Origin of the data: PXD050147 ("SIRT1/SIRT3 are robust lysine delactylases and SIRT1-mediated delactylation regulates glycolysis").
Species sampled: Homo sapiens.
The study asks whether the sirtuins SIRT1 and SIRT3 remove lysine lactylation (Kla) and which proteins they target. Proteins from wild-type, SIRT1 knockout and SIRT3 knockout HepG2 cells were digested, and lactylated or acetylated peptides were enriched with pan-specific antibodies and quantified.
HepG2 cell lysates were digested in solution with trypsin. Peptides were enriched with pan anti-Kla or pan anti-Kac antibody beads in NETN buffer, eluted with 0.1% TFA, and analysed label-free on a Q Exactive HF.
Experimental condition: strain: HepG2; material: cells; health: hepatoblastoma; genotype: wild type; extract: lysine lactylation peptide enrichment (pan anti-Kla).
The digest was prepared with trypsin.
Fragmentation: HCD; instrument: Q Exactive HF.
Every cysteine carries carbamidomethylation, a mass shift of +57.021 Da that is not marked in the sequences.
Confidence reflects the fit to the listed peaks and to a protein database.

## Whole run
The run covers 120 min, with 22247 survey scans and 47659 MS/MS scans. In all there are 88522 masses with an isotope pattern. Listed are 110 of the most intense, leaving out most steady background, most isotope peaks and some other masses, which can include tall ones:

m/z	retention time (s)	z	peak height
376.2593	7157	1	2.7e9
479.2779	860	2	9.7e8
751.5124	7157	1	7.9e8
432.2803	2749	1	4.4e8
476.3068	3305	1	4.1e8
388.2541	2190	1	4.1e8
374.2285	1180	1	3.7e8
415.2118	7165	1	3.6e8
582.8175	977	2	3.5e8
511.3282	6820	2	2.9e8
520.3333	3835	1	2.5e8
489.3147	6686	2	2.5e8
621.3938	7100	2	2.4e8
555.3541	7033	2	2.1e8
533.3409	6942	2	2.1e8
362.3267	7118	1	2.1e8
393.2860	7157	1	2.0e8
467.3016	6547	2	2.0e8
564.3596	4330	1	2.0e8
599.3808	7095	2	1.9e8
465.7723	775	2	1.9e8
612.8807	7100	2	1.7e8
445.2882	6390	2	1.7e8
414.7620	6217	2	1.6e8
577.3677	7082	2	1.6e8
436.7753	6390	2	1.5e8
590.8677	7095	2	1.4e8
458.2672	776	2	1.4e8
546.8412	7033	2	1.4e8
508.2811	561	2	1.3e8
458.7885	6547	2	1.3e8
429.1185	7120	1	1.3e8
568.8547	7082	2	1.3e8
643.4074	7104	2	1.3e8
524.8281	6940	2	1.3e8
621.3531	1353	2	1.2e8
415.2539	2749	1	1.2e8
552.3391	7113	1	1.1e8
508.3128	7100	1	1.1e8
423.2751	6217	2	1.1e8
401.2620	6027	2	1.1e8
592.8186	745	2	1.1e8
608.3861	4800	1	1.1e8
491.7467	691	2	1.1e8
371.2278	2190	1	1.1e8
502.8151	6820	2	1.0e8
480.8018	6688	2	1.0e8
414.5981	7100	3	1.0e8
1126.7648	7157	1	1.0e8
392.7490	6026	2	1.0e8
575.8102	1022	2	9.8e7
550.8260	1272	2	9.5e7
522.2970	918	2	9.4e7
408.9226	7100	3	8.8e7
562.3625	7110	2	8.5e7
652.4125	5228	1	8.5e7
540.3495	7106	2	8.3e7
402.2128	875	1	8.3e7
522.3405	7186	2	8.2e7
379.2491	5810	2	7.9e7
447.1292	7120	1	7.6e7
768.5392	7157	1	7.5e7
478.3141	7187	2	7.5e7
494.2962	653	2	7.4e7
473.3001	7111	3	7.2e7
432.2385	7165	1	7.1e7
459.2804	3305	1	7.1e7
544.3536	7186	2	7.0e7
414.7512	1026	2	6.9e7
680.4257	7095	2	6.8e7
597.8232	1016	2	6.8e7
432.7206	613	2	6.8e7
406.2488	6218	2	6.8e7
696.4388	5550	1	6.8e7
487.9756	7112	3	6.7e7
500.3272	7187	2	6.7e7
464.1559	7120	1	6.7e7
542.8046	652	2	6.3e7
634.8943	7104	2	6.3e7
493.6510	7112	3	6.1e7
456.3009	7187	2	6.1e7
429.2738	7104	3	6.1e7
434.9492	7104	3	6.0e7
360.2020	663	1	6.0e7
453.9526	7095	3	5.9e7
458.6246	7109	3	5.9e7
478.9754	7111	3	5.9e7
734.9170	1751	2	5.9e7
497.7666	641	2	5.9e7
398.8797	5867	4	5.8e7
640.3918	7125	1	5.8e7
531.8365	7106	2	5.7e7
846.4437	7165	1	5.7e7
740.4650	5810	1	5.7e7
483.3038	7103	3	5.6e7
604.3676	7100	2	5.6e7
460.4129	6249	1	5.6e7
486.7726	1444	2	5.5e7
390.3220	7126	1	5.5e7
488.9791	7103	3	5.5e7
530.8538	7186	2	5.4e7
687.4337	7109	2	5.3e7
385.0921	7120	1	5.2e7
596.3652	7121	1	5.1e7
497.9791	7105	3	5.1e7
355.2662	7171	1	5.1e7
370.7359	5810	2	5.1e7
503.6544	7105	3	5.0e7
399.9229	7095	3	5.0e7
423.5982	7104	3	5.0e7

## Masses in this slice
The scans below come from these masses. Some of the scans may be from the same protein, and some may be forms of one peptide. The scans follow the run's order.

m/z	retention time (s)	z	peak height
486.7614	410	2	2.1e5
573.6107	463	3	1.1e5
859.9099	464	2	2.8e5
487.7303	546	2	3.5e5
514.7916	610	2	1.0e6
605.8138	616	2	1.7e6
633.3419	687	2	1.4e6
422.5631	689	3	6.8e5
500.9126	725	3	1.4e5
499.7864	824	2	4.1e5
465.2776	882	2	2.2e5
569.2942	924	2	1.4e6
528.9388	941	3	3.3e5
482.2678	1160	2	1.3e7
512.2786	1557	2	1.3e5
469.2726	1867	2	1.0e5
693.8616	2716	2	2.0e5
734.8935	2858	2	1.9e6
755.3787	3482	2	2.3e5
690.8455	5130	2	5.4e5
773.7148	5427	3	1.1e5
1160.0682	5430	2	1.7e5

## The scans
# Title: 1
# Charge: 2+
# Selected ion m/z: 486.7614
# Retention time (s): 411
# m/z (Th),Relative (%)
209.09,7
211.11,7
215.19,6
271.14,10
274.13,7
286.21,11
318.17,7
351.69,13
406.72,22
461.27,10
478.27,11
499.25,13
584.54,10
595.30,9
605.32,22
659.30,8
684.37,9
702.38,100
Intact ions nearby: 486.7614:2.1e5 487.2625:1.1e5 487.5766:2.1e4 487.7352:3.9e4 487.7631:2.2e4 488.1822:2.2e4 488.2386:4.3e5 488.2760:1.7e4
Putative IDs:
  AAQPGSGK(lac)GK 40%
Protein: Lupus La protein (SSB, P05455), if the peptide is right
Annotation: {"y4": 461.27, "y6": 605.32, "y7": 702.38, "y7^2+": 351.69, "b3": 271.14, "y7-H2O": 684.37, "y8-H2O^2+": 406.72, "internal PGSGK(lac)": 499.25}

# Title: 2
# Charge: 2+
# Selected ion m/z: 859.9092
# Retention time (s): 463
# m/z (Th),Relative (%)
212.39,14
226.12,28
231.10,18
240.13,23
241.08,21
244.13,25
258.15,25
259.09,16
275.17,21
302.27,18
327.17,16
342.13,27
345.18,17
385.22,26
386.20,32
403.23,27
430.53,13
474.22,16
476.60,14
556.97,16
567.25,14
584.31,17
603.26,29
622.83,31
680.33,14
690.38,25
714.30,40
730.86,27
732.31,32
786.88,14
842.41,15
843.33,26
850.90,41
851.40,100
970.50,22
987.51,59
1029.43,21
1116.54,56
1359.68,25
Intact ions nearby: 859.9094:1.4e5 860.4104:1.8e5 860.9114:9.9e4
Putative IDs:
  EETDKEEPASK(lac)QQK 90%
Protein: Lupus La protein (SSB, P05455)
Annotation: {"y2": 275.17, "y3": 403.23, "y5": 690.38, "y8": 987.51, "y9": 1116.54, "y10^2+": 622.83, "y11": 1359.68, "y11^2+": 680.33, "y12^2+": 730.86, "b2": 259.09, "b5": 603.26, "b6": 732.31, "b9": 1029.43, "y2-NH3": 258.15, "y3-H2O": 385.22, "y3-NH3": 386.20, "y8-NH3": 970.50, "y13-NH3^2+": 786.88, "b2-H2O": 241.08, "b3-H2O": 342.13, "b6-H2O": 714.30, "b7-H2O": 843.33, "a2": 231.10, "precursor-H2O^2+": 850.90, "precursor-NH3^2+": 851.40, "internal DK": 244.13, "internal TDK-H2O": 327.17, "internal TDK": 345.18, "internal ETDK": 474.22, "internal PASK(lac)Q": 584.31}

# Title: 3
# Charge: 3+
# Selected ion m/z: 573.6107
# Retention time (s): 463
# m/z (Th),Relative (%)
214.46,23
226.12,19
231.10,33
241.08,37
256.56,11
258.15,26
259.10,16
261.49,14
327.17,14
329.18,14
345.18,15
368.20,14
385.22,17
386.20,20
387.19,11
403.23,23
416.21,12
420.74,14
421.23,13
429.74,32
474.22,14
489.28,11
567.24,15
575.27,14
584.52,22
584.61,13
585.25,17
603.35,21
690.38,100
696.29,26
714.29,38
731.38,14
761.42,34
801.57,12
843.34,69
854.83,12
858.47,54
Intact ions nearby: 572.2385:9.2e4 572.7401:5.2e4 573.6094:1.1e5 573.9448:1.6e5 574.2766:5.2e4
Putative IDs:
  EETDKEEPASK(lac)QQK 40%
Protein: Lupus La protein (SSB, P05455), if the peptide is right
Annotation: {"y3": 403.23, "y4": 603.35, "y5": 690.38, "y6": 761.42, "y7": 858.47, "y7^2+": 429.74, "b2": 259.10, "y2-NH3": 258.15, "y3-H2O": 385.22, "y3-NH3": 386.20, "y7-H2O^2+": 420.74, "b2-H2O": 241.08, "b5-H2O": 585.25, "b6-H2O": 714.29, "b7-H2O": 843.34, "a2": 231.10, "internal TDK-H2O": 327.17, "internal K(lac)Q": 329.18, "internal TDK": 345.18, "internal KEE": 387.19, "internal SK(lac)Q": 416.21, "internal ETDK": 474.22}

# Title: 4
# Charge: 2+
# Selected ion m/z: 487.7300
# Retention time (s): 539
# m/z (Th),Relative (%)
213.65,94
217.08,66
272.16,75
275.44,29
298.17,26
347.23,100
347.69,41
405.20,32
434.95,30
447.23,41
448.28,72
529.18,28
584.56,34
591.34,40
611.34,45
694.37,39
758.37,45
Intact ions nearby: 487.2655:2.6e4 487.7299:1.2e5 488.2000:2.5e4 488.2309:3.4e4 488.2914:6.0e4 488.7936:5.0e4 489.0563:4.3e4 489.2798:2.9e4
Putative IDs:
  TDM(ox)YTK(lac)K 80%
  TDM(ox)YTKK(lac) 5%
Protein: SWI/SNF complex subunit SMARCC2 (SMARCC2, Q8TAQ2)
Annotation (best match): {"y2": 347.23, "y3": 448.28, "y4": 611.34, "y5": 758.37, "b2": 217.08}

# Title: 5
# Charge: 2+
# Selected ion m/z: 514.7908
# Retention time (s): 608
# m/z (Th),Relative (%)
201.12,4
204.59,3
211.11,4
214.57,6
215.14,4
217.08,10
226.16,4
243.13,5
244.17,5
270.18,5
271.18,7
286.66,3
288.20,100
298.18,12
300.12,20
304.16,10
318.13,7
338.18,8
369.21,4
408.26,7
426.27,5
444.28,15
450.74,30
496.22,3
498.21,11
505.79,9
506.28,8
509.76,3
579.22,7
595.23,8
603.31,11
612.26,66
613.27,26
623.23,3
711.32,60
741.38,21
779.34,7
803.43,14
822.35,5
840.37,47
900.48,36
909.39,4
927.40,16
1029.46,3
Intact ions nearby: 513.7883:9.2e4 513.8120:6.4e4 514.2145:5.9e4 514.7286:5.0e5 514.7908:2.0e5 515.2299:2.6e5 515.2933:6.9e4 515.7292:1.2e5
Putative IDs:
  KPK(lac)AEDLR 90%
Protein: PHD finger protein 14 (PHF14, O94880)
Annotation: {"y2": 288.20, "y5": 603.31, "y6": 803.43, "y7": 900.48, "y7^2+": 450.74, "b2": 226.16, "b3": 426.27, "b6": 741.38, "y2-NH3": 271.18, "b3-H2O": 408.26, "precursor-H2O^2+": 505.79, "precursor-NH3^2+": 506.28, "internal PK(lac)A": 369.21}

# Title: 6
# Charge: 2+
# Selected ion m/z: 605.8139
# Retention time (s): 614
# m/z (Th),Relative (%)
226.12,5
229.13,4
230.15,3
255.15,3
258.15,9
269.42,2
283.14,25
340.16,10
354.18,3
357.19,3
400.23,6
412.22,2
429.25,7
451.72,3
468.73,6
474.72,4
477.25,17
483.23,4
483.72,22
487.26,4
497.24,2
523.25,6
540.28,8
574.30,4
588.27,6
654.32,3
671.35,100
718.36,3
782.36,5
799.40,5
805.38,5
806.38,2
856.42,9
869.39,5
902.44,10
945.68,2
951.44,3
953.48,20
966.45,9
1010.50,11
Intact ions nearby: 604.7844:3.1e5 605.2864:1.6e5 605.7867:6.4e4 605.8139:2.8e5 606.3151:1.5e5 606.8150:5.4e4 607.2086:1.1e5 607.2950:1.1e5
Putative IDs:
  K(lac)GPGQPSSPQR 90%
Protein: CD2 antigen cytoplasmic tail-binding protein 2 (CD2BP2, O95400)
Annotation: {"y3": 400.23, "y4": 487.26, "y5": 574.30, "y6": 671.35, "y7": 799.40, "y8": 856.42, "y9": 953.48, "y9^2+": 477.25, "y10": 1010.50, "b2": 258.15, "b4": 412.22, "b5": 540.28, "y6-NH3": 654.32, "y9-NH3^2+": 468.73, "y10-NH3^2+": 497.24, "b5-NH3": 523.25, "a2": 230.15, "internal QP": 226.12, "internal PGQ": 283.14, "internal GPGQ": 340.16}

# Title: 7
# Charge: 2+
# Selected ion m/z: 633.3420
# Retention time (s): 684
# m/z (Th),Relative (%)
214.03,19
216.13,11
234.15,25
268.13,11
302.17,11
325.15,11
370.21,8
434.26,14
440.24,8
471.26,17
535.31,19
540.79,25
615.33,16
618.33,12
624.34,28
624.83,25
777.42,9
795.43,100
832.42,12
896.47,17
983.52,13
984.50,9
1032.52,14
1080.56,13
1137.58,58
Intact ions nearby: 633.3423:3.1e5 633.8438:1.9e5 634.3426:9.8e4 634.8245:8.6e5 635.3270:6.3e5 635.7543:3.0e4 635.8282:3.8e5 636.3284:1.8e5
Putative IDs:
  KGPSTPYTK(lac)SK 90%
Protein: SWI/SNF complex subunit SMARCC2 (SMARCC2, Q8TAQ2)
Annotation: {"y2": 234.15, "y3": 434.26, "y4": 535.31, "y6": 795.43, "y7": 896.47, "y8": 983.52, "y9": 1080.56, "y9^2+": 540.79, "y10": 1137.58, "b4": 370.21, "b5": 471.26, "b8": 832.42, "b9": 1032.52, "y2-H2O": 216.13, "y6-H2O": 777.42, "precursor-H2O^2+": 624.34, "precursor-NH3^2+": 624.83, "internal TK(lac)": 302.17}

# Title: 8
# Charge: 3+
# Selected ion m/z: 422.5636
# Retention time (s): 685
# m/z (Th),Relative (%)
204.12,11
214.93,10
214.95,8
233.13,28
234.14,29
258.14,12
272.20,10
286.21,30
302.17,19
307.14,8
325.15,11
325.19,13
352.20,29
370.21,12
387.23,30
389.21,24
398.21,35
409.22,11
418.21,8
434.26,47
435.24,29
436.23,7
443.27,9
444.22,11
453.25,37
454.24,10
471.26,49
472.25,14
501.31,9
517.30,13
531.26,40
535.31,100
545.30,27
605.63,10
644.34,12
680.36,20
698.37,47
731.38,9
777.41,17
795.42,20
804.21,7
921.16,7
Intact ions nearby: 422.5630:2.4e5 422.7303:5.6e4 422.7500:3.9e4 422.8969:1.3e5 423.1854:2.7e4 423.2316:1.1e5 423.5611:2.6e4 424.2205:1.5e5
Same neutral mass as scan 7, in a different charge state and at about the same time. Recurring here: scan 7's b4, b5, y2, y3, y4 and y6.
Putative IDs:
  KGPSTPYTK(lac)SK 90%
Protein: SWI/SNF complex subunit SMARCC2 (SMARCC2, Q8TAQ2)
Annotation: {"y2": 234.14, "y3": 434.26, "y4": 535.31, "y5": 698.37, "y6": 795.42, "y6^2+": 398.21, "b4": 370.21, "b5": 471.26, "b7": 731.38, "y4-H2O": 517.30, "y5-H2O": 680.36, "y6-H2O": 777.41, "y6-H2O^2+": 389.21, "b4-H2O": 352.20, "b5-H2O": 453.25, "a5": 443.27, "internal TK(lac)": 302.17}

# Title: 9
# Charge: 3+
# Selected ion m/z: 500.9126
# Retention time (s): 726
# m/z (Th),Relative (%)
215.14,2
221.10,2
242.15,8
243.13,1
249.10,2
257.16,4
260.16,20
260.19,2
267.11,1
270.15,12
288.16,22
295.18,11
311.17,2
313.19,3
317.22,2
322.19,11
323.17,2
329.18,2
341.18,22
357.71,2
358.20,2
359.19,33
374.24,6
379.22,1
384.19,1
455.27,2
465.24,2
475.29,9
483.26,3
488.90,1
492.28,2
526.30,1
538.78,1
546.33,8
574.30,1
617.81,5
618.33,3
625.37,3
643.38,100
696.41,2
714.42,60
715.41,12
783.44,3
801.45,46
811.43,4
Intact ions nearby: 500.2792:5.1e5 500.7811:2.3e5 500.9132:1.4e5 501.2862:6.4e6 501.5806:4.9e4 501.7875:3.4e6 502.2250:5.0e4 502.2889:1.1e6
Putative IDs:
  EHSAFGDRPEK(lac)R 35%
Protein: Protein transport protein Sec16A (SEC16A, O15027), if the peptide is right
Annotation: {"y5^2+": 379.22, "y7^2+": 465.24, "y8^2+": 538.78, "y9^2+": 574.30, "y10^2+": 617.81, "b2": 267.11, "y2-NH3": 358.20, "b2-H2O": 249.10}

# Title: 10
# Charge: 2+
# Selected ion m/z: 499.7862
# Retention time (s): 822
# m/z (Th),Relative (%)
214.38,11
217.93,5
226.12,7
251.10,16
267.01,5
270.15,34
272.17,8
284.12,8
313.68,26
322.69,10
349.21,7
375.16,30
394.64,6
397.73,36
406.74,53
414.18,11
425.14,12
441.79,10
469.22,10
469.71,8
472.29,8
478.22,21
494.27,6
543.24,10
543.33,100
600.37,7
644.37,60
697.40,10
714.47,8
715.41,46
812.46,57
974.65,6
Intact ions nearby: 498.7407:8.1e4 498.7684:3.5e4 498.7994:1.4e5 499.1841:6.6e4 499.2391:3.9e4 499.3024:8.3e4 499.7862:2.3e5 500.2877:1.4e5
Putative IDs:
  VSPATPK(lac)AR 90%
Protein: Probable fibrosin-1 (FBRS, Q9HAH7)
Annotation: {"y4": 543.33, "y4^2+": 272.17, "y5": 644.37, "y5^2+": 322.69, "y6": 715.41, "y7": 812.46, "y7^2+": 406.74, "y5-H2O^2+": 313.68, "y6-H2O": 697.40, "y6-H2O^2+": 349.21, "y7-H2O^2+": 397.73, "internal PAT": 270.15}

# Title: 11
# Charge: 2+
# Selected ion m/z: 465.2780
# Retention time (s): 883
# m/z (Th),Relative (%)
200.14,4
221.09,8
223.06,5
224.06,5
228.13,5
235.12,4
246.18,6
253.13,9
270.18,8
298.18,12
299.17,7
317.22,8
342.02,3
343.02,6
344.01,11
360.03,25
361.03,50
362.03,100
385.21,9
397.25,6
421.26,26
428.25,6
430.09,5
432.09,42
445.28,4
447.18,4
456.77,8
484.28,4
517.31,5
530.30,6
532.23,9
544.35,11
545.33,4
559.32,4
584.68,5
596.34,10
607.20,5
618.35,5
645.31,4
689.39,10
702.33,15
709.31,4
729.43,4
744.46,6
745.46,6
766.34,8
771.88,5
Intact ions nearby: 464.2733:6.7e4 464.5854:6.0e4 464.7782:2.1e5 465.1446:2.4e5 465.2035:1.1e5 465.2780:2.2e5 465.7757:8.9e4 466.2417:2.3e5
Putative IDs:
  SPK(lac)VQAVK with an M+1 precursor 90%
Protein: Coilin (COIL, P38432)
Annotation: {"y2": 246.18, "y3": 317.22, "y4": 445.28, "y5": 544.35, "y6": 744.46, "y7^2+": 421.26, "b3": 385.21, "b4": 484.28, "y4-NH3": 428.25}

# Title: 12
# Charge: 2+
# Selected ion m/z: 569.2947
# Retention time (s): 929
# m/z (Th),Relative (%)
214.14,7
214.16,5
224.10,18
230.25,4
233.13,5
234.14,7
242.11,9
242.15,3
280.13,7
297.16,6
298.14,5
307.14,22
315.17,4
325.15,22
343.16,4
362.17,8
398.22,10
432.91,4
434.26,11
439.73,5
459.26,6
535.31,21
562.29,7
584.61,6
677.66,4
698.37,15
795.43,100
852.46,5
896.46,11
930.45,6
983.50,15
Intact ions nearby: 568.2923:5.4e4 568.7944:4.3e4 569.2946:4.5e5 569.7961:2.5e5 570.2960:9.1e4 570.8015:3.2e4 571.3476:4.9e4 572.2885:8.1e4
Compared with scan 8, the neutral mass is about 128.09 Da lighter. The peaks in common include that scan's y2, y3, y4, y5, y6 and y6^2+. Shifted by that mass: scan 8's b4 to 242.11 (b3 here), b5 to 343.16 (b4 here).
Putative IDs:
  GPSTPYTK(lac)SK 90%
Protein: SWI/SNF complex subunit SMARCC2 (SMARCC2, Q8TAQ2)
Annotation: {"y2": 234.14, "y3": 434.26, "y4": 535.31, "y5": 698.37, "y6": 795.43, "y6^2+": 398.22, "y7": 896.46, "y8": 983.50, "b3": 242.11, "b4": 343.16, "y7-H2O^2+": 439.73, "b3-H2O": 224.10, "b4-H2O": 325.15, "a4": 315.17, "internal TPY": 362.17, "internal PYTK(lac)": 562.29}

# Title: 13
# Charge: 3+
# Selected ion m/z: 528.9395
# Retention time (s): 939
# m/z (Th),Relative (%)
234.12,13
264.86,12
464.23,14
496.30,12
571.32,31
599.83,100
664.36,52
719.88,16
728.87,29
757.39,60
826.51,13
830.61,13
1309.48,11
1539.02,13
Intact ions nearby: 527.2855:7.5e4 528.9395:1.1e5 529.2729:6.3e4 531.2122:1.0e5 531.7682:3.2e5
Putative IDs:
  AGEEGPRPTK(lac)ESVR 30%
Protein: Probable fibrosin-1 (FBRS, Q9HAH7), if the peptide is right
Annotation: {"y9^2+": 571.32, "y10^2+": 599.83, "y11^2+": 664.36, "y12^2+": 728.87, "y13^2+": 757.39, "y12-H2O^2+": 719.88}

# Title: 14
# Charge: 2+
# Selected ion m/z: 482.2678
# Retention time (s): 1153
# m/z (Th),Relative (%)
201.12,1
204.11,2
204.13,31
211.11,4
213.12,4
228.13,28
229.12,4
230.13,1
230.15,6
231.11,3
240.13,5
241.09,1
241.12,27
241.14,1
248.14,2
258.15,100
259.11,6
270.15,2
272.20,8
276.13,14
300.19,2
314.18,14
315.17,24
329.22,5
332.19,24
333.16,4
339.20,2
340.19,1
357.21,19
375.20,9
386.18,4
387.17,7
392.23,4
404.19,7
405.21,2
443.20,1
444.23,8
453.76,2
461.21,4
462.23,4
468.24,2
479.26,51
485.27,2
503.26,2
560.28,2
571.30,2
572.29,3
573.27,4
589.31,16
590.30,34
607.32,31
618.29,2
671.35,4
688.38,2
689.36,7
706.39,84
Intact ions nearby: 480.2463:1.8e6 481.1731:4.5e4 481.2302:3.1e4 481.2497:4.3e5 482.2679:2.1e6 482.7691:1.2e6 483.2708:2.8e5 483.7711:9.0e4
Putative IDs:
  GK(lac)VQFQGK 75%
Protein: Lupus La protein (SSB, P05455), if the peptide is right
Annotation: {"y2": 204.13, "y3": 332.19, "y4": 479.26, "y4^2+": 240.13, "y5": 607.32, "y6": 706.39, "y7^2+": 453.76, "b2": 258.15, "b3": 357.21, "b4": 485.27, "y3-H2O": 314.18, "y3-NH3": 315.17, "y4-NH3": 462.23, "y5-NH3": 590.30, "y6-NH3": 689.36, "b2-NH3": 241.12, "b3-H2O": 339.20, "b3-NH3": 340.19, "b4-NH3": 468.24, "a2": 230.15, "a3": 329.22, "internal VQ": 228.13, "internal QF-CO": 248.14, "internal K(lac)V-CO": 272.20, "internal QF": 276.13, "internal K(lac)V": 300.19, "internal FQG": 333.16, "internal VQF": 375.20, "internal QFQ": 404.19, "internal QFQG": 461.21, "internal VQFQ": 503.26}

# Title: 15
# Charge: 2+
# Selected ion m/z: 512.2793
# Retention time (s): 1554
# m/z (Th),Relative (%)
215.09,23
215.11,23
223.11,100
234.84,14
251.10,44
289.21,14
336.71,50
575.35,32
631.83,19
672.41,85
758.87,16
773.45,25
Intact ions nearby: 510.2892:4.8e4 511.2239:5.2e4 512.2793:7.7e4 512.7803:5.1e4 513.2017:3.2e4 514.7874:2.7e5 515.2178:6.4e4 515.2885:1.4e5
Putative IDs:
  SYTPSK(lac)IR 40%
Protein: Sorting nexin-3 (SNX3, O60493), if the peptide is right
Annotation: {"y4": 575.35, "y5": 672.41, "y5^2+": 336.71, "y6": 773.45, "b2": 251.10, "a2": 223.11}

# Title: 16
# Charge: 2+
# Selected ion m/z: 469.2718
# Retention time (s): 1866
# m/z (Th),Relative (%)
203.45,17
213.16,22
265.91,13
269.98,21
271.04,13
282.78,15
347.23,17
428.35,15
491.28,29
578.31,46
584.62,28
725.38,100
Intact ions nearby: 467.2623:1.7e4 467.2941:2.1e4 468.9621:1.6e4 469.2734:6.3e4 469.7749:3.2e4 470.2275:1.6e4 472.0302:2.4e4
Putative IDs:
  LVFSGSK(lac)K 75%
  LVFSGSKK(lac) 15%
Protein: Lysine-specific demethylase 4A (KDM4A, O75164)
Annotation (best match): {"y2": 347.23, "y4": 491.28, "y5": 578.31, "y6": 725.38, "b2": 213.16}

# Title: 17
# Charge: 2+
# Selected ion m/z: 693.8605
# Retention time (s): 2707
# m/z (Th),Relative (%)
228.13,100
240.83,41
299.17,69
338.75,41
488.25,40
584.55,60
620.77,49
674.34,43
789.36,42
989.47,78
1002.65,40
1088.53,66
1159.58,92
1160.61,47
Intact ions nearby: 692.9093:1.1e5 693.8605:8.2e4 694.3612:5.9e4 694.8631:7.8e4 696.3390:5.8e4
Putative IDs:
  VQAVK(lac)DWANQR 90%
Protein: Coilin (COIL, P38432)
Annotation: {"y4": 488.25, "y5": 674.34, "y6": 789.36, "y7": 989.47, "y8": 1088.53, "y9": 1159.58, "b2": 228.13, "b3": 299.17}

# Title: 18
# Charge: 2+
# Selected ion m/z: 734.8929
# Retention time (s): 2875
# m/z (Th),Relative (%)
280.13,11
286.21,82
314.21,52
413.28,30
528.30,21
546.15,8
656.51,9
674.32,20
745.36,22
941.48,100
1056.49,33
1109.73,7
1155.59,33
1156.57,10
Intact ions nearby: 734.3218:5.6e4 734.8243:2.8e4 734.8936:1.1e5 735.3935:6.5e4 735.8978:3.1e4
Putative IDs:
  K(lac)LVDPVAGSGGPGSR 40%
Protein: CD2 antigen cytoplasmic tail-binding protein 2 (CD2BP2, O95400), if the peptide is right
Annotation: {"y8": 674.32, "y9": 745.36, "y11": 941.48, "y12": 1056.49, "y13": 1155.59, "b2": 314.21, "b3": 413.28, "b4": 528.30, "a2": 286.21}

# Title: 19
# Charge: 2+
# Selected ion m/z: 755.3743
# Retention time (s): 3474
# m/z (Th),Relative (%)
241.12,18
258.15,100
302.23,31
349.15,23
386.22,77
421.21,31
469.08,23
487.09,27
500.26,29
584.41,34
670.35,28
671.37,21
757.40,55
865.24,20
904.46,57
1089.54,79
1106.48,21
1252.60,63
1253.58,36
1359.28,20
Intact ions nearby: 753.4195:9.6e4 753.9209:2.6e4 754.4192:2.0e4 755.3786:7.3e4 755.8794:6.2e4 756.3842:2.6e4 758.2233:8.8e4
Putative IDs:
  GK(lac)YGQFSGLNPGGR 90%
Protein: Serine/threonine-protein phosphatase PP1-alpha catalytic subunit (PPP1CA, P62136)
Annotation: {"y4": 386.22, "y5": 500.26, "y8": 757.40, "y9": 904.46, "y11": 1089.54, "y12": 1252.60, "b2": 258.15, "b3": 421.21, "b2-NH3": 241.12, "internal YGQ": 349.15}

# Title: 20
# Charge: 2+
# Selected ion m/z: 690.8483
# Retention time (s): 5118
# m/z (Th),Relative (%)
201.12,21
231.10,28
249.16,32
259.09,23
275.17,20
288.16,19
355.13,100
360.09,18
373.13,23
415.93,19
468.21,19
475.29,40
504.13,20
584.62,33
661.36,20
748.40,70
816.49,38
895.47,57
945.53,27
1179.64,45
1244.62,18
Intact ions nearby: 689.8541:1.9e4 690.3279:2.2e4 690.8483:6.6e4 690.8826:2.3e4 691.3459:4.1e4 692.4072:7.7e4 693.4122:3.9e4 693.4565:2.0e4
Putative IDs:
  EENLFSWK(lac)GAK 75%
Protein: Coilin (COIL, P38432), if the peptide is right
Annotation: {"y3": 275.17, "y4": 475.29, "y5": 661.36, "y6": 748.40, "y7": 895.47, "b2": 259.09, "b3": 373.13, "y2-NH3": 201.12, "b3-H2O": 355.13, "b4-H2O": 468.21, "a2": 231.10}

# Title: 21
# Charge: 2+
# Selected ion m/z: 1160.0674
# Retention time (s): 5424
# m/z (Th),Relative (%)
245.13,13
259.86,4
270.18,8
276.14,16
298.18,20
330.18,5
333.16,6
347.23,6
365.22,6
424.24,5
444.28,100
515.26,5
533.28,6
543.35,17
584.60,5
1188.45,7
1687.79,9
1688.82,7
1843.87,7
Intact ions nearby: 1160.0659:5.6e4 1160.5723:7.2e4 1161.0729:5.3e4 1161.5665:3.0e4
Putative IDs:
  VTFQGVGDEEDEDEIIVPK(lac)K 40%
Protein: CD2 antigen cytoplasmic tail-binding protein 2 (CD2BP2, O95400), if the peptide is right
Annotation: {"y2": 347.23, "y3": 444.28, "y4": 543.35, "y14": 1687.79, "y16": 1843.87, "b3-H2O": 330.18, "b5-H2O": 515.26, "internal PK(lac)-CO": 270.18, "internal FQ": 276.14, "internal PK(lac)": 298.18, "internal FQG": 333.16}

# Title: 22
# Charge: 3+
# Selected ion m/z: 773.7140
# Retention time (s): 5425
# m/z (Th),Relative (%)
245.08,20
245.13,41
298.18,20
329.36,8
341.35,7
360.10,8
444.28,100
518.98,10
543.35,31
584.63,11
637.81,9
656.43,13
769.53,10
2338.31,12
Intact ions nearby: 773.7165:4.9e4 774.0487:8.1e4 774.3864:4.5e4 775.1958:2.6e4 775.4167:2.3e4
Putative IDs:
  VTFQGVGDEEDEDEIIVPK(lac)K 40%
Protein: CD2 antigen cytoplasmic tail-binding protein 2 (CD2BP2, O95400), if the peptide is right
Annotation: {"y3": 444.28, "y4": 543.35, "y5": 656.43, "y6": 769.53, "internal DE": 245.08, "internal PK(lac)": 298.18, "internal DED": 360.10}

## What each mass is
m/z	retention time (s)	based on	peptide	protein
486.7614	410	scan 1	AAQPGSGK(lac)GK (only a guess)	SSB, if the peptide is right
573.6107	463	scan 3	EETDKEEPASK(lac)QQK (only a guess)	SSB, if the peptide is right
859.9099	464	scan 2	EETDKEEPASK(lac)QQK	SSB
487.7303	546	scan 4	TDM(ox)YTK(lac)K (site uncertain)	SMARCC2
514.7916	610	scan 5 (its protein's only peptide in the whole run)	KPK(lac)AEDLR	PHF14 (rests on one peptide)
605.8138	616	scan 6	K(lac)GPGQPSSPQR	CD2BP2
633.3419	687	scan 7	KGPSTPYTK(lac)SK	SMARCC2
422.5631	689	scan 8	KGPSTPYTK(lac)SK	SMARCC2
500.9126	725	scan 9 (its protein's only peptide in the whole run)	EHSAFGDRPEK(lac)R (only a guess)	SEC16A, if the peptide is right (rests on one peptide)
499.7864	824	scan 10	VSPATPK(lac)AR	FBRS
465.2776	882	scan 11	SPK(lac)VQAVK with an M+1 precursor	COIL
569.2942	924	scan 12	GPSTPYTK(lac)SK	SMARCC2
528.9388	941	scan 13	AGEEGPRPTK(lac)ESVR (only a guess)	FBRS, if the peptide is right
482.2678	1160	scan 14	GK(lac)VQFQGK (uncertain)	SSB, if the peptide is right
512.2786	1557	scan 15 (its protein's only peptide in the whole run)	SYTPSK(lac)IR (only a guess)	SNX3, if the peptide is right (rests on one peptide)
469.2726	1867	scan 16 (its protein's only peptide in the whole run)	LVFSGSK(lac)K (site uncertain)	KDM4A (rests on one peptide)
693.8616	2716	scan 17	VQAVK(lac)DWANQR	COIL
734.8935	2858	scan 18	K(lac)LVDPVAGSGGPGSR (only a guess)	CD2BP2, if the peptide is right
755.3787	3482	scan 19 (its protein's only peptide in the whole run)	GK(lac)YGQFSGLNPGGR	PPP1CA (rests on one peptide)
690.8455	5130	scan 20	EENLFSWK(lac)GAK (uncertain)	COIL, if the peptide is right
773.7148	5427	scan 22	VTFQGVGDEEDEDEIIVPK(lac)K (only a guess)	CD2BP2, if the peptide is right
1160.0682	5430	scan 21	VTFQGVGDEEDEDEIIVPK(lac)K (only a guess)	CD2BP2, if the peptide is right

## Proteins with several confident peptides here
- Scans 4, 7, 8 and 12: 3 peptides of SWI/SNF complex subunit SMARCC2 (SMARCC2, Q8TAQ2). These scans cover residues 318-328 and 579-585 of its 1214 residues.
- Scans 11 and 17: 2 peptides of Coilin (COIL, P38432). These scans cover residues 202-215 of its 576 residues. Scan 20 may belong here too.